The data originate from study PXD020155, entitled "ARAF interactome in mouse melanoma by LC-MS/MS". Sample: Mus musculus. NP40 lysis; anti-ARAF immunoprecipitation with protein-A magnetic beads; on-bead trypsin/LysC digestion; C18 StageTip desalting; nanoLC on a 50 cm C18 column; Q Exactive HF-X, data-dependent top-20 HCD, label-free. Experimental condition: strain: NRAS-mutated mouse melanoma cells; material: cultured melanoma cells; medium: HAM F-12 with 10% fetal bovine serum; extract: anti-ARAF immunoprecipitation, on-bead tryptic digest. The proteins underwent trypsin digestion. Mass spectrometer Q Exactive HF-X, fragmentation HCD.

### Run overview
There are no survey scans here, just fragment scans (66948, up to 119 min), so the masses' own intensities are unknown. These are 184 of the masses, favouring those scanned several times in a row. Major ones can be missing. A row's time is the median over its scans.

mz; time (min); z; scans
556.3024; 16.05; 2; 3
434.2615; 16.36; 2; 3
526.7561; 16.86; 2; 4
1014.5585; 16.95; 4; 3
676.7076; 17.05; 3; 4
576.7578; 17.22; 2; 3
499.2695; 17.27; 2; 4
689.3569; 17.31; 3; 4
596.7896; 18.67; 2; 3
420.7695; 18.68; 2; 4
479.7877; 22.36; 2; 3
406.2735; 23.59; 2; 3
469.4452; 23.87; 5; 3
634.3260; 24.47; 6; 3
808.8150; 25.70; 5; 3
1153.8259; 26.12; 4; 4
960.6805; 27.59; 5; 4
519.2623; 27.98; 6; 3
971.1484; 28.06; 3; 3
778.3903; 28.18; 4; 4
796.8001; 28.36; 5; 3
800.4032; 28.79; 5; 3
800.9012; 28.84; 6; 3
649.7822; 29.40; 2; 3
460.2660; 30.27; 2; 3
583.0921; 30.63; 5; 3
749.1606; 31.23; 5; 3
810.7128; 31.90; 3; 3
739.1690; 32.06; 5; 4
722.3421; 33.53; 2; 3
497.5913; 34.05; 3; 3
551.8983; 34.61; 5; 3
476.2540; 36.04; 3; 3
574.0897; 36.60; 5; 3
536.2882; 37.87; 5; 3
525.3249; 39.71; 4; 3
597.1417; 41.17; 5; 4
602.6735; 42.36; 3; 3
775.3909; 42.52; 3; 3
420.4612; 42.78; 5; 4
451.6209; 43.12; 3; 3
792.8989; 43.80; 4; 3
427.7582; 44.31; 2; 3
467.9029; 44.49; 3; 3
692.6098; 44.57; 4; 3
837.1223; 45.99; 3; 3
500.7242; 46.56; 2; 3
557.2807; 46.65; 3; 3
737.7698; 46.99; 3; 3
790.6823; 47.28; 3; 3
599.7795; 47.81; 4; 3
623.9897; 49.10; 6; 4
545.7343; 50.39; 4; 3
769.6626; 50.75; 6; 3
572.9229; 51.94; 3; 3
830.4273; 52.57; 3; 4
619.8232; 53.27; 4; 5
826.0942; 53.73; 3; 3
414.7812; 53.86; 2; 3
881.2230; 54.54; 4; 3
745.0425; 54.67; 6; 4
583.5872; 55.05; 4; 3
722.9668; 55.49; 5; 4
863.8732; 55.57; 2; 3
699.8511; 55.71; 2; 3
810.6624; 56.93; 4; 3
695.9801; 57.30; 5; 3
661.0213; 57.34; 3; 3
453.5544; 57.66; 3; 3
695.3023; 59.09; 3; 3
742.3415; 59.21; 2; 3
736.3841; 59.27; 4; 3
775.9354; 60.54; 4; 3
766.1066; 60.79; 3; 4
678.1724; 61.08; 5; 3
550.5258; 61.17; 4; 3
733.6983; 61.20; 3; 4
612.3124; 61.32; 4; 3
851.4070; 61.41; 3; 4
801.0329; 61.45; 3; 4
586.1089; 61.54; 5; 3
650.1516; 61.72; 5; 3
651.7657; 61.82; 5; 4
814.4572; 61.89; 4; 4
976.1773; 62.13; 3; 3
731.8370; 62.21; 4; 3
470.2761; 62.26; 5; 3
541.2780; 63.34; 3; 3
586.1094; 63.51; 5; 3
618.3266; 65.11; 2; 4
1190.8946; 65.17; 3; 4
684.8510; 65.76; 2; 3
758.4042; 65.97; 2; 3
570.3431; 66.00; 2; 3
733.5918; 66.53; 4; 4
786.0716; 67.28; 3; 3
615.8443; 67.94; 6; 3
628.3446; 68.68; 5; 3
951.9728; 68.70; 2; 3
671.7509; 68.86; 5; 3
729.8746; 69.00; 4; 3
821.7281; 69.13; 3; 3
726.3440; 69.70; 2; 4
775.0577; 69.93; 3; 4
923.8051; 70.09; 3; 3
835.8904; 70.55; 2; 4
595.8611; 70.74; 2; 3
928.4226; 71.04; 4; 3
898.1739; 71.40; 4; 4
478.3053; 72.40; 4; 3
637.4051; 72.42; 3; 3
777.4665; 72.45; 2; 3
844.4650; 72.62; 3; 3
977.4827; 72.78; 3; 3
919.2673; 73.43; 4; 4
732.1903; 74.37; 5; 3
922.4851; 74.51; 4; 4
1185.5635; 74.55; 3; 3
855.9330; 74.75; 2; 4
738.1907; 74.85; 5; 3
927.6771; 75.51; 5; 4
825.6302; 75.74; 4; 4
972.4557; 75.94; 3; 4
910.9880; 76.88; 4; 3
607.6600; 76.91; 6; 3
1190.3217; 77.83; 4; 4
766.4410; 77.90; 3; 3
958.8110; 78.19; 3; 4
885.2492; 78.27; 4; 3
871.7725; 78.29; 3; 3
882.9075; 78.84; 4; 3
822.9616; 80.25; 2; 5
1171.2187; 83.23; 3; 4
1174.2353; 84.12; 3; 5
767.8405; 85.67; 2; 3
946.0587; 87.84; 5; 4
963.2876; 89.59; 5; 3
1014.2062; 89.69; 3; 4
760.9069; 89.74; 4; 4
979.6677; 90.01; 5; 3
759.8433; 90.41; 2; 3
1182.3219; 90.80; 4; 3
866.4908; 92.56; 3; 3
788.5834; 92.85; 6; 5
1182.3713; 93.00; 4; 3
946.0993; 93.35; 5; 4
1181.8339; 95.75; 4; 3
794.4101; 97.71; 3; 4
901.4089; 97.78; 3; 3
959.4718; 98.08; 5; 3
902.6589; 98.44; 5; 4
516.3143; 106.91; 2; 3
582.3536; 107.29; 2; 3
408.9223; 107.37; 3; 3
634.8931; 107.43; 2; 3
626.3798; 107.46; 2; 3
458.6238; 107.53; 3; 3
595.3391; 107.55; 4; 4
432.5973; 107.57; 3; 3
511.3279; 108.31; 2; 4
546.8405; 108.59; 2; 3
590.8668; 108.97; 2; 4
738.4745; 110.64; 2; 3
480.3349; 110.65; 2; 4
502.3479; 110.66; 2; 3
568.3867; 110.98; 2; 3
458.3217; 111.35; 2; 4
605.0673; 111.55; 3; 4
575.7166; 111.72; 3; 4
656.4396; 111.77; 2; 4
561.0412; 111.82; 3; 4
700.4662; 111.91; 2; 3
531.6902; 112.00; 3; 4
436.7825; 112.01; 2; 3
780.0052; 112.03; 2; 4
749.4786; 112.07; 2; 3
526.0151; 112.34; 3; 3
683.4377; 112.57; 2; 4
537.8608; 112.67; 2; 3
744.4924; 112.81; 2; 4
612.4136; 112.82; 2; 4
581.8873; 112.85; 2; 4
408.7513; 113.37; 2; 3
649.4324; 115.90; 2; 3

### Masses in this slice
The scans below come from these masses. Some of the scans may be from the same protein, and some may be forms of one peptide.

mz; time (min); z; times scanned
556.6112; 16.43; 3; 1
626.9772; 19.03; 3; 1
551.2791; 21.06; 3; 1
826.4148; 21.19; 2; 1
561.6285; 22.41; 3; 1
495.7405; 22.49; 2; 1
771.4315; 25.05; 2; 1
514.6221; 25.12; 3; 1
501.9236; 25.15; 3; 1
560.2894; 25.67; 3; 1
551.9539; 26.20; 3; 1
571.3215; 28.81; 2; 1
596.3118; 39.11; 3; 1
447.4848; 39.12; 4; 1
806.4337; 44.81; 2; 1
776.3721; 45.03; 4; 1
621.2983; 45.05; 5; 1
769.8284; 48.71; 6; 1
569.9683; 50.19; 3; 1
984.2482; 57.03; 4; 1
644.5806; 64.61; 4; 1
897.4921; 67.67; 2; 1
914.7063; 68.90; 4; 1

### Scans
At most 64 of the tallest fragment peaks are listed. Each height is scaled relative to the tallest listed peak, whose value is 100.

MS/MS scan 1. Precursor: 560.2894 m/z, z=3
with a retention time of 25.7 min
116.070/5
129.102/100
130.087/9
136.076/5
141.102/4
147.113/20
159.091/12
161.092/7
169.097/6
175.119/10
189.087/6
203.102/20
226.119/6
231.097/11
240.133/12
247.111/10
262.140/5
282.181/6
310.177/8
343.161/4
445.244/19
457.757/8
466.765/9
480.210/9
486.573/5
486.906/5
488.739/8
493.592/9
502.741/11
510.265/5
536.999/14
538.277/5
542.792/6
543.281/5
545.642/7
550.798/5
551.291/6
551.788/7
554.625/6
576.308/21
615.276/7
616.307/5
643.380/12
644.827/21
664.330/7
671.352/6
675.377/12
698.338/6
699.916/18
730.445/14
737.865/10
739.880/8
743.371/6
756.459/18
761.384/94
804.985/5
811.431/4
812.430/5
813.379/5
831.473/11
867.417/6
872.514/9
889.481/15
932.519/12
Assigned peaks: y1 175.12 | y12+++ 493.59 | b8++ 502.74 | y5 576.31 | y11++ 671.35 | y6 675.38 | y12++ 739.88 | y7 812.43 | b7 867.42
Interpretation: AEHERLMHVSNLSR - good, 90%

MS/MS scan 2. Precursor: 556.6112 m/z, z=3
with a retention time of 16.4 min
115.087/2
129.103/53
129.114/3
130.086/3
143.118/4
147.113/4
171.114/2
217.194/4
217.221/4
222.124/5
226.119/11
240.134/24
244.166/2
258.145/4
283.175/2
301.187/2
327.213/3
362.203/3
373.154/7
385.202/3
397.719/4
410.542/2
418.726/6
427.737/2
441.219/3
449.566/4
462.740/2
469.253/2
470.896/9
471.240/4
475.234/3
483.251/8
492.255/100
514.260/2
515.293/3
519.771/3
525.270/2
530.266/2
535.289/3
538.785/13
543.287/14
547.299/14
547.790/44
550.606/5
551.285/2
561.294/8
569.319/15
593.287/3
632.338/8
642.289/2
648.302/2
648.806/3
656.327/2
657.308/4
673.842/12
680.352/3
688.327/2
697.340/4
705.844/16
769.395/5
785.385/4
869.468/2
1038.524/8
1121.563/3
Assigned peaks: y1-H2O 129.10 | y1-NH3 130.09 | y1 147.11 | b2-H2O 240.13 | b2 258.15 | y3 362.20 | PQM(ox) internal 373.15 | y7++ 385.20 | b8-H2O++ 441.22 | y13+++ 470.90 | y9++ 471.24 | b4 483.25 | y10++ 519.77 | y5-H2O 543.29 | parent-H2O+++ 550.61 | y5 561.29 | y11++ 593.29 | y6 632.34 | PQM(ox)PTA internal 642.29 | y12-H2O++ 648.30 | y12-NH3++ 648.81 | y12++ 657.31 | y13-CH4SO++ 673.84 | b13-H2O++ 688.33 | b13++ 697.34 | y13++ 705.84 | y7 769.40 | y10 1038.52 | y11-CH4SO 1121.56
Interpretation: EKPQM(ox)PTAHAAQSQK - firm, 99%

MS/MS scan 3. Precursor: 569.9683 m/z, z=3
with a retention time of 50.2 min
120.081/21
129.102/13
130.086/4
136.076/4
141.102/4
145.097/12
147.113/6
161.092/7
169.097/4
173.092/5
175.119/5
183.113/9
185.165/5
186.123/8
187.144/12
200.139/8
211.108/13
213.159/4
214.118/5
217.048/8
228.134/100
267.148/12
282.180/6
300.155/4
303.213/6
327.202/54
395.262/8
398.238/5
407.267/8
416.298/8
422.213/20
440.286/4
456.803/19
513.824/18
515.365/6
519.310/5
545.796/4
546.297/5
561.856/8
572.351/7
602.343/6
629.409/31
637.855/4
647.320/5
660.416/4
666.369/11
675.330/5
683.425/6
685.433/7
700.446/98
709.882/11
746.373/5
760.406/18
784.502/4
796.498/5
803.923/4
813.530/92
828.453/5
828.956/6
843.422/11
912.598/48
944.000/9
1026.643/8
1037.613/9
Assigned peaks: a2 161.09 | y1 175.12 | y9++ 545.80 | y9++ isotope 546.30 | y10++ 602.34 | y11++ 637.86 | y12++ 666.37 | y13++ 709.88 | y14++ 760.41 | y15++ 803.92
Interpretation: TSTSGAISELTESRLR - good, 90%
Looks chimeric with: LNVLANVIRK (2+, m/z 570.37): y1 147.11 | b2 228.13 | y2 303.21 | b3 327.20 | y3 416.30 | b4 440.29 | y4 515.37 | y5 629.41 | y6 700.45 | y7 813.53 | y8 912.60 | y9 1026.64

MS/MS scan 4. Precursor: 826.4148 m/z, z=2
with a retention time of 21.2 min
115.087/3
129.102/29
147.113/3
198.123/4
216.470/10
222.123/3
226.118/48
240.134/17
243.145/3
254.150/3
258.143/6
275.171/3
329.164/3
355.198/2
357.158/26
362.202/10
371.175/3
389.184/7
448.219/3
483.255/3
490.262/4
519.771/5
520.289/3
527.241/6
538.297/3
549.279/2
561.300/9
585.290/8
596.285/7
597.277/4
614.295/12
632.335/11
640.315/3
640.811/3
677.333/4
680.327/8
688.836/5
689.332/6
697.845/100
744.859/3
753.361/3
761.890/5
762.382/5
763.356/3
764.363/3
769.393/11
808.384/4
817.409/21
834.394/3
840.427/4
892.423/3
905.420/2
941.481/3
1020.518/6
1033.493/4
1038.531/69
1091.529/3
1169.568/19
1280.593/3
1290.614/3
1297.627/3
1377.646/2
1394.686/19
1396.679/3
Against scan 2, this peptide measures about 16.00 Da lighter. Recurring here: scan 2's b4, y1, y3, y5, y6, y7, y10 and y10++. Shifted by that mass, divided by the ion's charge: scan 2's b13++ to 689.33, y11++ to 585.29, y13++ to 697.85.
Assigned peaks: y1-H2O 129.10 | y1 147.11 | PQ-CO internal 198.12 | PQ internal 226.12 | b2-H2O 240.13 | b2 258.14 | y2 275.17 | b3 355.20 | PQM internal 357.16 | y3 362.20 | b4 483.26 | y4 490.26 | y10++ 519.77 | PTAHAA internal 549.28 | y5 561.30 | y11++ 585.29 | b5-H2O 596.29 | b5 614.30 | y6 632.34 | y12-H2O++ 640.32 | y12-NH3++ 640.81 | b13-H2O++ 680.33 | y13-H2O++ 688.84 | b13++ 689.33 | y13++ 697.85 | b14++ 753.36 | y14++ 761.89 | y7 769.39 | parent-H2O++ 817.41 | y8 840.43 | y9 941.48 | y10-H2O 1020.52 | y10 1038.53 | b10 1091.53 | y11 1169.57 | y12-NH3 1280.59 | b12 1290.61 | y12 1297.63 | b13 1377.65 | y13 1394.69
Interpretation: EKPQMPTAHAAQSQK - firm, 99%

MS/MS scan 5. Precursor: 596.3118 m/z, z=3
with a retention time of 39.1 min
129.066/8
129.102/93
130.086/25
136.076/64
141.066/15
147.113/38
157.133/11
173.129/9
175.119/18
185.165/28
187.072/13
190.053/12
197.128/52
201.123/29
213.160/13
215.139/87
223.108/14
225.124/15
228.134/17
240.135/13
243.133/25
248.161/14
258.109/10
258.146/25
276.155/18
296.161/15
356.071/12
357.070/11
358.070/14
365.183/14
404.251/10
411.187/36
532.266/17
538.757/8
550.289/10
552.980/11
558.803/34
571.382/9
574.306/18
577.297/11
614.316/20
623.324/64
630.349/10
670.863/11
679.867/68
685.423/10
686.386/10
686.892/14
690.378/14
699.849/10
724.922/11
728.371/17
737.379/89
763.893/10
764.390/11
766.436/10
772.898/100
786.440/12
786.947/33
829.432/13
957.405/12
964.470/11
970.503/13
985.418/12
Assigned peaks: y1-H2O 129.10 | y1-NH3 130.09 | y1 147.11 | AD internal 187.07 | a2 215.14 | b2-H2O 225.12 | b2 243.13 | y2-H2O 258.15 | y2 276.16 | b3-H2O 296.16 | y3 404.25 | b4-H2O 411.19 | y9-NH3++ 550.29 | y9++ 558.80 | y10-H2O++ 614.32 | y10++ 623.32 | y11-H2O++ 670.86 | y11++ 679.87 | y12-H2O++ 728.37 | y12++ 737.38 | y13-H2O++ 763.89 | y13-NH3++ 764.39 | y13++ 772.90 | y14++ 829.43
Interpretation: ELADLEEENRALKEK - firm, 99%

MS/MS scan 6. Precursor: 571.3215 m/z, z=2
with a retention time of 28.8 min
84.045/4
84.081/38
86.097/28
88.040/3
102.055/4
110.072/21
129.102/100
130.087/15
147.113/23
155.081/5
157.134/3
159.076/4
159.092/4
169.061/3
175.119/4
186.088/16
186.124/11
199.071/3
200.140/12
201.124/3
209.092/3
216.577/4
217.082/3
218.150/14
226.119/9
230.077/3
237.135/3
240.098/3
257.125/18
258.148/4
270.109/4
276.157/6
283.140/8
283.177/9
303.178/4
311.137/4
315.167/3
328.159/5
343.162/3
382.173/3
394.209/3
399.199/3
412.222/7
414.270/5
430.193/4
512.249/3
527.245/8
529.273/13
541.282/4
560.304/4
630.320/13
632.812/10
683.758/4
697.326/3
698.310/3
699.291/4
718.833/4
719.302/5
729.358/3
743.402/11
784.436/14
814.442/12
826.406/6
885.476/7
Assigned peaks: immonium K-NH3 84.08 | y1-H2O 129.10 | y1-NH3 130.09 | y1 147.11 | b2 159.08 | immonium W 159.09 | y2-H2O 200.14 | y2-NH3 201.12 | y2 218.15 | y4 414.27 | y7 784.44
Interpretation: SAAKPWSPVAK - good, 90%

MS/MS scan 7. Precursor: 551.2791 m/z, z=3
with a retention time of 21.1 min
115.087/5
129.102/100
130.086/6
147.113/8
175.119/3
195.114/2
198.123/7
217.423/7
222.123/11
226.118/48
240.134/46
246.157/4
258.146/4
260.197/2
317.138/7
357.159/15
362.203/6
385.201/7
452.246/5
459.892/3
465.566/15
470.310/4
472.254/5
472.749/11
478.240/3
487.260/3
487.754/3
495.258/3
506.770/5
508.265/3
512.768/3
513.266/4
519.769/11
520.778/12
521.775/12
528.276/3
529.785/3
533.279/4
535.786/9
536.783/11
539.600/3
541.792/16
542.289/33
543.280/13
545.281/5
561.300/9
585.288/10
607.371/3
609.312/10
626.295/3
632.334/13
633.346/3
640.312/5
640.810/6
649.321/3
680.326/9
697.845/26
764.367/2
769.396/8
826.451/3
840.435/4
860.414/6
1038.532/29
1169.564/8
The same neutral mass as scan 4, at another charge and at about the same time. Shared peaks include scan 4's y6, y7, y8, y10, y10++, y11, y11++ and y13++.
Assigned peaks: y1-H2O 129.10 | y1-NH3 130.09 | y1 147.11 | b2-H2O 240.13 | b2 258.15 | PQM internal 357.16 | y3 362.20 | y7++ 385.20 | y13+++ 465.57 | y4-H2O 472.25 | PTAHA internal 478.24 | y14+++ 508.27 | y10++ 519.77 | y5-H2O 543.28 | parent-H2O+++ 545.28 | y5 561.30 | y11++ 585.29 | PQMPTA internal 626.30 | y6 632.33 | y12-H2O++ 640.31 | y12-NH3++ 640.81 | y12++ 649.32 | b13-H2O++ 680.33 | y13++ 697.85 | y7 769.40 | y8 840.44 | y10 1038.53 | y11 1169.56
Interpretation: EKPQMPTAHAAQSQK - firm, 99%

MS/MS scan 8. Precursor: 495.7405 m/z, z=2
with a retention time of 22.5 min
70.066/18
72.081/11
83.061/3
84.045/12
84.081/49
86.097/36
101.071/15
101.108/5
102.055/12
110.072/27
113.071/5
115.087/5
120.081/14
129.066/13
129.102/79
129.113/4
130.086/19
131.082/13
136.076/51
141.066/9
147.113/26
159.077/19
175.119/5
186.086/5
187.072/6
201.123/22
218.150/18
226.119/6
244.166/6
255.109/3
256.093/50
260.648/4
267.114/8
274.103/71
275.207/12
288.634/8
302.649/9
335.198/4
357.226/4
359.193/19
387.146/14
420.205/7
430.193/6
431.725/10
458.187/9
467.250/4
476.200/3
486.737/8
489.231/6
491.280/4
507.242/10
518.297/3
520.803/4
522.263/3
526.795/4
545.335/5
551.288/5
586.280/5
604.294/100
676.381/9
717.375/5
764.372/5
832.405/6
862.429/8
Assigned peaks: immonium P 70.07 | immonium K-NH3 84.08 | immonium L/I 86.10 | immonium K 101.11 | y1-H2O 129.10 | y1-NH3 130.09 | a2 131.08 | b2-H2O 141.07 | y1 147.11 | b2 159.08 | DA internal 187.07 | y2-NH3 201.12 | y2 218.15 | b3-H2O 256.09 | b3 274.10 | y6++ 302.65 | y7++ 359.19 | y4 420.21 | PSSDA internal 458.19 | parent-H2O++ 486.74 | y5-H2O 489.23 | y5 507.24 | y6-H2O 586.28 | y6 604.29 | y7 717.38 | y8 832.41
Interpretation: ASDIPSSDAK - firm, 99%

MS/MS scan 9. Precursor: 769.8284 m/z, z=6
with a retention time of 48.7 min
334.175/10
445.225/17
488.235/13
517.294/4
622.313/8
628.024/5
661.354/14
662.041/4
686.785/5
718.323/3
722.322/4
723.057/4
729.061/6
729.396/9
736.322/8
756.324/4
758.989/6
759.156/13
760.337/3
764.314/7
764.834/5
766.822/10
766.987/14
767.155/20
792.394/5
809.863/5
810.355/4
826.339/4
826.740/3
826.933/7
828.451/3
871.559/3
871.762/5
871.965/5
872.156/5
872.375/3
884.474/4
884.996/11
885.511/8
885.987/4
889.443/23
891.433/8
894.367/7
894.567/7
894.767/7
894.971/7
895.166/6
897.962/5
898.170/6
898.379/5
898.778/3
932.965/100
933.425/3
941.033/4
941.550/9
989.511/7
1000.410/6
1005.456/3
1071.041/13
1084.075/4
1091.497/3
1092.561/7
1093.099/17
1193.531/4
Assigned peaks: nothing assigned
Interpretation: no peptide assigned

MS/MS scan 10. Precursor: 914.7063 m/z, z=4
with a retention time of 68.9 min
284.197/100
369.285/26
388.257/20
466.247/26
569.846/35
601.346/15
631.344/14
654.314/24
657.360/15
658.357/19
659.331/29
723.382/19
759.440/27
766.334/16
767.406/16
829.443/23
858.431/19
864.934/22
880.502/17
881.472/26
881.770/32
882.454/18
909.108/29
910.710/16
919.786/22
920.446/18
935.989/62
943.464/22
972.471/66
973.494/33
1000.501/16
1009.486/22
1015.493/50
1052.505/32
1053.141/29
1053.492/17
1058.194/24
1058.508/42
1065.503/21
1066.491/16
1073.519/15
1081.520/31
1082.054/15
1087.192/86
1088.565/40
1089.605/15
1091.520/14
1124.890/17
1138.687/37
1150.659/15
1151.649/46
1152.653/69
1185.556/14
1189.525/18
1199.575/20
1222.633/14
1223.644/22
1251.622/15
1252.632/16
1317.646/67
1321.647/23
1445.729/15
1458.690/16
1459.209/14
Assigned peaks: b3 284.20 | y3 388.26 | y10++ 601.35 | y5 631.34 | y12++ 723.38 | y6 759.44 | y15++ 864.93 | b9-H2O 881.47 | b9-NH3 882.45 | y24+++ 919.79 | b17-NH3++ 920.45 | y25+++ 943.46 | y26+++ 972.47 | y27+++ 1015.49 | y29+++ 1087.19 | y30+++ 1124.89 | b13 1321.65 | b14 1458.69
Interpretation: LGLLSQESADGYSHLREAPADEDIDTLKQDLQK - good, 90%

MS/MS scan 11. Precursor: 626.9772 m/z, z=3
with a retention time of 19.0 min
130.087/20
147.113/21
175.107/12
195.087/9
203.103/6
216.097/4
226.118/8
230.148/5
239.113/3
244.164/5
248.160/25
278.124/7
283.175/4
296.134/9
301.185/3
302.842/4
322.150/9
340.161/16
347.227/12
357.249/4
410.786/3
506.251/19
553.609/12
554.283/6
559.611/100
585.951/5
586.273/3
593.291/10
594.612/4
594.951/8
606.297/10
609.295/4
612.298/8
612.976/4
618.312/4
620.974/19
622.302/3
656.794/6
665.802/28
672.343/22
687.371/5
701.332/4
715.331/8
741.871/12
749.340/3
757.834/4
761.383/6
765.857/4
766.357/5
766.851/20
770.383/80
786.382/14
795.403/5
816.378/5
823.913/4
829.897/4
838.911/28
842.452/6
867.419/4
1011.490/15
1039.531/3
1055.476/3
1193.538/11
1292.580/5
Assigned peaks: y1-NH3 130.09 | y1 147.11 | a2 175.11 | HG internal 195.09 | b2 203.10 | GSA internal 216.10 | y2-H2O 230.15 | TH internal 239.11 | y2 248.16 | THG-H2O internal 278.12 | THG internal 296.13 | b3-H2O 322.15 | b3 340.16 | y3 347.23 | y17+++ 559.61 | y18+++ 593.29 | y12++ 606.30 | y6-H2O 618.31 | parent-H2O+++ 620.97 | b13++ 622.30 | y15++ 741.87 | y16-H2O++ 761.38 | b16++ 766.85 | y16++ 770.38 | b17++ 816.38 | y17-H2O++ 829.90 | y17++ 838.91 | y11 1055.48
Interpretation: TTHGSALRTSGSSSSDVTK - firm, 99%

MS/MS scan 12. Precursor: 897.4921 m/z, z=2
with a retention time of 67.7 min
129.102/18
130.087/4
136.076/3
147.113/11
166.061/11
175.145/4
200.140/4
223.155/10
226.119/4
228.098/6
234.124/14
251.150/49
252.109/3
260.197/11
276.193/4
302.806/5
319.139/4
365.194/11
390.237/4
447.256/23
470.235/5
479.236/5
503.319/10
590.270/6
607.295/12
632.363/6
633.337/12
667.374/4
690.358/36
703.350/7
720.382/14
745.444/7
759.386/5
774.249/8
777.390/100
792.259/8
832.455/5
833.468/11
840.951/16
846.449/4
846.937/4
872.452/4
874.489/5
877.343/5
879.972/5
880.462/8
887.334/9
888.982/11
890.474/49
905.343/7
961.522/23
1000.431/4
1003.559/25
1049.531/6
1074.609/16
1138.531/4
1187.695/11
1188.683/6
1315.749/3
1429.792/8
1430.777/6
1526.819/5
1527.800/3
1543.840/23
Assigned peaks: y1-H2O 129.10 | y1-NH3 130.09 | y1 147.11 | a2 223.16 | b2 251.15 | HN internal 252.11 | y2 260.20 | b3 365.19 | NNQL internal 470.24 | b4 479.24 | y5 503.32 | b5-NH3 590.27 | b5 607.30 | y6 632.36 | b6-NH3 703.35 | b6 720.38 | y7 745.44 | b14-NH3++ 759.39 | b7 833.47 | y15++ 840.95 | y8 874.49 | parent-NH3++ 888.98 | y9 961.52 | b9 1049.53 | y10 1074.61 | y11 1187.70 | y12 1315.75 | y13 1429.79 | y14-NH3 1526.82 | y14 1543.84
Interpretation: LHNNQLISELEGSVIK - firm, 99%

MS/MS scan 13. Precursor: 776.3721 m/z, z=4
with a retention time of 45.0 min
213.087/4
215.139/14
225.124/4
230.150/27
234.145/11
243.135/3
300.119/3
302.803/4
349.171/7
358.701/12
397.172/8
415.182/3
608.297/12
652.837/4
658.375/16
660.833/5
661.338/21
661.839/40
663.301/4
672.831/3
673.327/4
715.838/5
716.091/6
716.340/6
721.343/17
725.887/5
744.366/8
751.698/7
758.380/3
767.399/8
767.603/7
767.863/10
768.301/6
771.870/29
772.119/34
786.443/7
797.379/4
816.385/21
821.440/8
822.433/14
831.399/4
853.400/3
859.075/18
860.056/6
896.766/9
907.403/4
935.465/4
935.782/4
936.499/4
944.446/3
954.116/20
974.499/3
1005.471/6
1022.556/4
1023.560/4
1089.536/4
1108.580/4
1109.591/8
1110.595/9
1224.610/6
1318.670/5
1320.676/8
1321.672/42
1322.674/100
Assigned peaks: a2 215.14 | b2-H2O 225.12 | b2 243.14 | y6++ 358.70 | b4-H2O 397.17 | b4 415.18 | y11++ 608.30 | y26++++ 715.84 | y26++++ isotope 716.09 | y26++++ 2nd isotope 716.34 | y13++ 721.34 | y20+++ 751.70 | parent-H2O++++ 771.87 | parent-NH3++++ 772.12 | y21+++ 797.38 | y22+++ 816.39 | b15++ 831.40 | y23+++ 859.08 | y24+++ 896.77 | y16++ 907.40 | b17++ 944.45 | y26+++ 954.12 | y18++ 1005.47
Interpretation: ELGDIQGHSRPVNEEPEPSEADAAGRWR - good, 90%
Looks chimeric with: TKPDSSIYPLVDSK (2+, m/z 775.41): b2 230.15 | y2 234.15 | y3 349.17 | y6 658.38 | y7 821.44 | y12 1320.68

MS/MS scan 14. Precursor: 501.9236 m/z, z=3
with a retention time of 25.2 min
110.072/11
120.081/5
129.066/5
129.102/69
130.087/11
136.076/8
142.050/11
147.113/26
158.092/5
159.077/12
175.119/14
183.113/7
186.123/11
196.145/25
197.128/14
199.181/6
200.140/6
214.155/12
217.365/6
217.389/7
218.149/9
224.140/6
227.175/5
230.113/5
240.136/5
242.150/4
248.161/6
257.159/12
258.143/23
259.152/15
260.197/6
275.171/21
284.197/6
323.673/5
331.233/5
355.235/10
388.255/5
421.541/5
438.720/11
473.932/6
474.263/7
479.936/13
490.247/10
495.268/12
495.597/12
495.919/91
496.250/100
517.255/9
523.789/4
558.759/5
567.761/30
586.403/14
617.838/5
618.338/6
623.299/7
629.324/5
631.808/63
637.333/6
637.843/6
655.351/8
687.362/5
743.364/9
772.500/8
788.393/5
Assigned peaks: y1-NH3 158.09 | y1 175.12 | a2 214.16 | b2-H2O 224.14 | KE-H2O internal 240.14 | b2 242.15 | KE internal 258.14 | y3++ 259.15 | y4++ 323.67 | y9+++ 421.54 | y6++ 438.72 | parent-H2O+++ 495.92 | parent-NH3+++ 496.25 | y8-H2O++ 558.76 | y8++ 567.76 | y9-NH3++ 623.30 | y9++ 631.81
Interpretation: QIKEETEEWRR - firm, 98%

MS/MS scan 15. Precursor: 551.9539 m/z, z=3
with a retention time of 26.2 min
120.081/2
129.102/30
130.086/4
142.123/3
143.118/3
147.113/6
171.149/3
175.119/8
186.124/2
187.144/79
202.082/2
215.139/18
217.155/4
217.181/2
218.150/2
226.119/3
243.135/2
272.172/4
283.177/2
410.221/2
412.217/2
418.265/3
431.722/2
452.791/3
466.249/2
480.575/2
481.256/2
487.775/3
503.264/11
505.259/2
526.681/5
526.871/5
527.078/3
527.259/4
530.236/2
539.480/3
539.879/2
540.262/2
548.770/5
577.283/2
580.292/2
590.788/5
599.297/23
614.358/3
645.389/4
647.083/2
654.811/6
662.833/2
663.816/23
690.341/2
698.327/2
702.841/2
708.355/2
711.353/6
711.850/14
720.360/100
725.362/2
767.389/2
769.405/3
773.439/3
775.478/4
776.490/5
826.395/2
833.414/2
Assigned peaks: immonium F 120.08 | y1 175.12 | a2 187.14 | b2 215.14 | LE internal 243.14 | y6++ 431.72 | y11+++ 480.58 | y7++ 505.26 | y8-NH3++ 540.26 | y8++ 548.77 | y4-NH3 580.29 | y9-NH3++ 590.79 | y9++ 599.30 | y10-H2O++ 654.81 | y10++ 663.82 | y5-NH3 708.36 | y11-H2O++ 711.35 | y11-NH3++ 711.85 | y11++ 720.36
Interpretation: TILETSFHQHRER - firm, 99%

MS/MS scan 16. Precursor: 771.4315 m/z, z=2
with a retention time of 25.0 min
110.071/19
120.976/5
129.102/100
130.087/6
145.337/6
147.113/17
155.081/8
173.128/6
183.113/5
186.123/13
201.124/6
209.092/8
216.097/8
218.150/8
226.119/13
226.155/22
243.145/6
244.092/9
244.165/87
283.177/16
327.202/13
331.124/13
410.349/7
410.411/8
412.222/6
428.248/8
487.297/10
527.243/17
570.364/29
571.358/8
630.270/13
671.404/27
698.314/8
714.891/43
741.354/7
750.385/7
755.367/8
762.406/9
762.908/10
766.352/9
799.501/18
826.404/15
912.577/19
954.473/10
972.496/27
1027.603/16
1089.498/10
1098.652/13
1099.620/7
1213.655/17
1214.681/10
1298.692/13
Assigned peaks: y1-H2O 129.10 | y1-NH3 130.09 | y1 147.11 | a2 173.13 | b2-H2O 183.11 | b2 201.12 | SQ internal 216.10 | y2-H2O 226.16 | QD internal 244.09 | y2 244.17 | KTP internal 327.20 | SQD internal 331.12 | ADLK internal 428.25 | y5 570.36 | b6 630.27 | y6 671.40 | y13++ 714.89 | parent-NH3++ 762.91 | y7 799.50 | y8 912.58 | b9-H2O 954.47 | b9 972.50 | y9 1027.60 | y10 1098.65 | y11 1213.66 | b12 1298.69
Interpretation: ISQDADLKTPTKPK - firm, 99%

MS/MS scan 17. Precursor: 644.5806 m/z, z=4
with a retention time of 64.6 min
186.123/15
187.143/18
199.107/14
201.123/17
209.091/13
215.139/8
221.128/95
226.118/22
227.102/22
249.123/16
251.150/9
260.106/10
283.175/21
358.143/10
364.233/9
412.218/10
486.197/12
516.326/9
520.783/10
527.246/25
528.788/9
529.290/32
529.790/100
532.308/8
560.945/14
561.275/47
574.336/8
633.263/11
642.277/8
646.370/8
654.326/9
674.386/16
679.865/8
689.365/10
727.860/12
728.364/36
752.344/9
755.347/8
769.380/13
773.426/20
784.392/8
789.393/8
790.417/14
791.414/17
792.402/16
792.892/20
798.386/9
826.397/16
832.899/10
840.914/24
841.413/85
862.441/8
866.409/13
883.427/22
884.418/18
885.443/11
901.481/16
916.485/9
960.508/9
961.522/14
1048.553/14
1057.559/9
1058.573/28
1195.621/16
Assigned peaks: nothing assigned
Interpretation: no confident match
Several fragments fit a peptide of similar m/z: TFPEMQFFQQENVRK (3+, m/z 643.65): b2 249.12 | y4 516.33 | y6 773.43 | y7 901.48 | y8 1048.55 | y9 1195.62

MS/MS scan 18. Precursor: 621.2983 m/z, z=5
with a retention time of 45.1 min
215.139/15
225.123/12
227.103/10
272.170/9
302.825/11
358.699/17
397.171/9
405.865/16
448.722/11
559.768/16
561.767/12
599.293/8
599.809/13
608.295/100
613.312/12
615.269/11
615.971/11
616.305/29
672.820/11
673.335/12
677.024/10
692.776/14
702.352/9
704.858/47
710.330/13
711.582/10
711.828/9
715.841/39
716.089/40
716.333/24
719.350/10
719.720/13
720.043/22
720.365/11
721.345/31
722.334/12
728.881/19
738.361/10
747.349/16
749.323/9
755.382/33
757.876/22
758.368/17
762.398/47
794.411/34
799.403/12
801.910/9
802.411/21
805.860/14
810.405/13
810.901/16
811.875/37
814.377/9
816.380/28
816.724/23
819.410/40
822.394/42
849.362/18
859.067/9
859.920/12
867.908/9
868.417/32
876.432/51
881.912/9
The same neutral mass as scan 13, in a different charge state and at about the same time. Shared peaks include scan 13's y6++, y11++, y13++, y22+++ and y23+++.
Assigned peaks: a2 215.14 | b2-H2O 225.12 | y6++ 358.70 | b4-H2O 397.17 | y11+++ 405.87 | y10++ 559.77 | y11-H2O++ 599.29 | y11++ 608.30 | y12++ 672.82 | b13++ 702.35 | y13++ 721.35 | b14-H2O++ 757.88 | y22+++ 816.38 | b15-H2O++ 822.39 | y23+++ 859.07
Interpretation: ELGDIQGHSRPVNEEPEPSEADAAGRWR - good, 90%

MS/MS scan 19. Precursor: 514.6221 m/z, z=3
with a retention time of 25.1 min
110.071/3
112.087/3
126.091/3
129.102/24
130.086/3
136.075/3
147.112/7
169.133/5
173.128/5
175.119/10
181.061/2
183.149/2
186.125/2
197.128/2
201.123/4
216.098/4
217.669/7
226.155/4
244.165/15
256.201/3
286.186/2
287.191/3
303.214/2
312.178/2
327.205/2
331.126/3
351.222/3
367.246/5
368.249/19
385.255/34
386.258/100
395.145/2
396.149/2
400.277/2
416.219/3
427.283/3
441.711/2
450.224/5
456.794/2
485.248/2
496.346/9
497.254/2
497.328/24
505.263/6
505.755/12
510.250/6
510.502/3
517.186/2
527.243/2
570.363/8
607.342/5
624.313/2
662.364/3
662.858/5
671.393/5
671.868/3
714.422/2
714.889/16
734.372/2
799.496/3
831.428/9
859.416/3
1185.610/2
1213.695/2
The same neutral mass as scan 16, at another charge and at about the same time. Recurring here: scan 16's b2, y1, y2, y5, y7 and y13++.
Assigned peaks: y1-H2O 129.10 | y1-NH3 130.09 | y1 147.11 | a2 173.13 | b2 201.12 | y2-H2O 226.16 | y2 244.17 | y6-H2O++ 327.21 | y8++ 456.79 | y5 570.36 | y11++ 607.34 | y12-H2O++ 662.36 | y12-NH3++ 662.86 | y13++ 714.89 | y7 799.50 | y11 1213.70
Interpretation: ISQDADLKTPTKPK - firm, 99%

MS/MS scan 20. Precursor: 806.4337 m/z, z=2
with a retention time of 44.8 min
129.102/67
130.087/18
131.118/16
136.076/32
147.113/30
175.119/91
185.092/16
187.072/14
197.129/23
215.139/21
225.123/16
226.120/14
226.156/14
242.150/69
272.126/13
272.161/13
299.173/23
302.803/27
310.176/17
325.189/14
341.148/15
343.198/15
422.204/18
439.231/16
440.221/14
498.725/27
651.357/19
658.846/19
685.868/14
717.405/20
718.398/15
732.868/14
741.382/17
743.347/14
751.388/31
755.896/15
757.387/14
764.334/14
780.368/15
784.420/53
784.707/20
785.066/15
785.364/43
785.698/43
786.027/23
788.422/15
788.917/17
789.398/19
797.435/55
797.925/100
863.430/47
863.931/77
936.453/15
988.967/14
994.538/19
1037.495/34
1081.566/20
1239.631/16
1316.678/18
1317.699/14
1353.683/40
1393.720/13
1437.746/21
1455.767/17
Assigned peaks: immonium Y 136.08 | y1 175.12 | b2-NH3 225.12 | b2 242.15 | y3-NH3 422.20 | y3 439.23 | y12++ 685.87 | y13-NH3++ 741.38 | b8 757.39 | parent-H2O++ 797.44 | parent-NH3++ 797.93 | y8-NH3 994.54 | y9-NH3 1081.57 | y12-NH3 1353.68 | b13 1437.75
Interpretation: IQNGTSGVRFIYTR - good, 90%

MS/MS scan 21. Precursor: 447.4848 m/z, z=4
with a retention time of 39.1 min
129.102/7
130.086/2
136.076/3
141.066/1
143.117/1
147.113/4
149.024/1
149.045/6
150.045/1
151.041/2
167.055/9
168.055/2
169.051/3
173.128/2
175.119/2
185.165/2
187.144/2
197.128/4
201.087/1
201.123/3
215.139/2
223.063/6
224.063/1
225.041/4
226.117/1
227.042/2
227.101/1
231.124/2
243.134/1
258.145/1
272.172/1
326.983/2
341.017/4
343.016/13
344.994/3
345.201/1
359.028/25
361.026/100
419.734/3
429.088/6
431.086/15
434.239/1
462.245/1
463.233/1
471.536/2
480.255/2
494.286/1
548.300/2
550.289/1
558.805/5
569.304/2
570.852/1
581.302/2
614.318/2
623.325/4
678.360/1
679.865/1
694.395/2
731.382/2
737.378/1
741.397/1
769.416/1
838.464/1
The same neutral mass as scan 5, at another charge and at about the same time. Shared peaks include that scan's b2, y1, y9++, y10++, y11++ and y12++.
Assigned peaks: y1-H2O 129.10 | y1-NH3 130.09 | y1 147.11 | a2 215.14 | b2 243.13 | y2-H2O 258.15 | y8++ 494.29 | y9-NH3++ 550.29 | y9++ 558.81 | y10-H2O++ 614.32 | y10++ 623.33 | y11++ 679.87 | y12++ 737.38
Interpretation: ELADLEEENRALKEK - good, 90%

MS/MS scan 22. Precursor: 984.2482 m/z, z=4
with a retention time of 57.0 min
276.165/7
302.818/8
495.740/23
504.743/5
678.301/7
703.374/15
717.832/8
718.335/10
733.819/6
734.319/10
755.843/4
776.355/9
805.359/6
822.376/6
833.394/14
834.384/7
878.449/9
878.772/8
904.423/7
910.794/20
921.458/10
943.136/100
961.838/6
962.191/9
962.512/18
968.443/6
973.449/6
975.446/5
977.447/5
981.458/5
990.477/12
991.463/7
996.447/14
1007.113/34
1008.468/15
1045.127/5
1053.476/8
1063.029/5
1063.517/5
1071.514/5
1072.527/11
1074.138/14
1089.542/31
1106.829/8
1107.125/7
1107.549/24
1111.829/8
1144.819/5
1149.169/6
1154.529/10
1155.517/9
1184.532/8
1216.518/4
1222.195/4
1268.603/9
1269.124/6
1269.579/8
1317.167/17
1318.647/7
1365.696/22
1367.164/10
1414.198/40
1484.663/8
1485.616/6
Assigned peaks: b9-H2O++ 495.74 | b9++ 504.74 | y7 703.37 | b6-NH3 734.32 | b7-NH3 805.36 | b7 822.38 | y26+++ 878.45 | b8-NH3 904.42 | y27+++ 910.79 | b8 921.46 | y28+++ 943.14 | b9-H2O 990.48 | b9-NH3 991.46 | b9 1008.47 | b10-H2O 1089.54 | b10 1107.55 | y26++ 1317.17 | y27++ 1365.70 | y28++ 1414.20
Interpretation: QQHQTQAVSVPPPGLESFSSLAKPRESTAGDGPSTVSR - tentative, 60% or something else - tentative, 40%

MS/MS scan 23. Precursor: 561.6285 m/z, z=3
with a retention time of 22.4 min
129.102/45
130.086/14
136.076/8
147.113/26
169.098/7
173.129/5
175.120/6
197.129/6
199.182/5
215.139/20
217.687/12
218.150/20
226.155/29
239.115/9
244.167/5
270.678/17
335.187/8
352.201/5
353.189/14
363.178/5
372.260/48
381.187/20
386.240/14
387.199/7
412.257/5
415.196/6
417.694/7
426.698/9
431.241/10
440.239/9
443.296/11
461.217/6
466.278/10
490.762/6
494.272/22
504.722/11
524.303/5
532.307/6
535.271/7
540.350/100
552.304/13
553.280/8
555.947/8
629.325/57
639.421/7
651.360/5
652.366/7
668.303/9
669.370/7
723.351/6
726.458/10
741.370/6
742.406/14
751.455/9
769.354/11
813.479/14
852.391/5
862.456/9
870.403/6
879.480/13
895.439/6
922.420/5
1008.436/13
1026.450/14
Assigned peaks: y1-H2O 129.10 | y1-NH3 130.09 | y1 147.11 | y5++ 270.68 | y3 372.26 | b8-H2O++ 426.70 | y4 443.30 | b5-H2O 535.27 | y5 540.35 | b5 553.28 | parent-NH3+++ 555.95 | y6 639.42 | b6 668.30 | y7 726.46 | b7 769.35 | y8 813.48 | b8-H2O 852.39 | b8 870.40 | b10-H2O 1026.45
Interpretation: SQHTVDTTSSVPAPKK - firm, 99%
Looks chimeric with: AATHIPAAGDAK (2+, m/z 561.80): y2 218.15 | b4 381.19 | b5 494.27 | y7 629.33 | y8 742.41

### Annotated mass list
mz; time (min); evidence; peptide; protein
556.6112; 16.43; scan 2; EKPQM(ox)PTAHAAQSQK; Ubap2
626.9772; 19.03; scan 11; TTHGSALRTSGSSSSDVTK; Specc1
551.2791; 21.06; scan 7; EKPQMPTAHAAQSQK; Ubap2
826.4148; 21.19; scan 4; EKPQMPTAHAAQSQK; Ubap2
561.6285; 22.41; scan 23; SQHTVDTTSSVPAPKK; Ubap2
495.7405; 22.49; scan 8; ASDIPSSDAK; Rai14
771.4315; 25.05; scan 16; ISQDADLKTPTKPK; Rai14
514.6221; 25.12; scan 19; ISQDADLKTPTKPK; Rai14
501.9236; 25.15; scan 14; QIKEETEEWRR; Specc1
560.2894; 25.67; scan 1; AEHERLMHVSNLSR; Rai14
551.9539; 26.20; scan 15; TILETSFHQHRER; Specc1
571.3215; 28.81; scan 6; SAAKPWSPVAK; Specc1
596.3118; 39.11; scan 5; ELADLEEENRALKEK; Specc1
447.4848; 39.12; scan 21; ELADLEEENRALKEK; Specc1
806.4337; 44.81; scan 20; IQNGTSGVRFIYTR; Hnrnph2
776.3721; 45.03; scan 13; ELGDIQGHSRPVNEEPEPSEADAAGRWR; a variant or close relative of Specc1
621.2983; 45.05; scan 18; ELGDIQGHSRPVNEEPEPSEADAAGRWR; a variant or close relative of Specc1
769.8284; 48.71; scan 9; not assigned; -
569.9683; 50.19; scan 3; TSTSGAISELTESRLR; Specc1
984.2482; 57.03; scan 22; QQHQTQAVSVPPPGLESFSSLAKPRESTAGDGPSTVSR (uncertain); Ubap2, if the peptide is right
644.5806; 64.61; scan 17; not assigned; -
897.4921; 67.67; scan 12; LHNNQLISELEGSVIK; Specc1
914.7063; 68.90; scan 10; LGLLSQESADGYSHLREAPADEDIDTLKQDLQK; Rai14

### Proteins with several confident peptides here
- Scans 1, 8, 10, 16 and 19: 4 peptides of Ankycorbin (Rai14, Q9EP71). These scans cover residues 241-254, 403-412, 509-541 and 678-691 of its 979 residues.
- Scans 2, 4, 7 and 23: 2 peptides of Ubiquitin-associated protein 2 (Ubap2, Q91VX2). These scans cover residues 15-29 and 652-667 of its 1132 residues. Scan 22 may belong here too.
- Scans 3, 5, 6, 11, 12, 13, 14, 15, 18 and 21: 8 peptides of Cytospin-B (Specc1, Q5SXY1) or of its close relatives.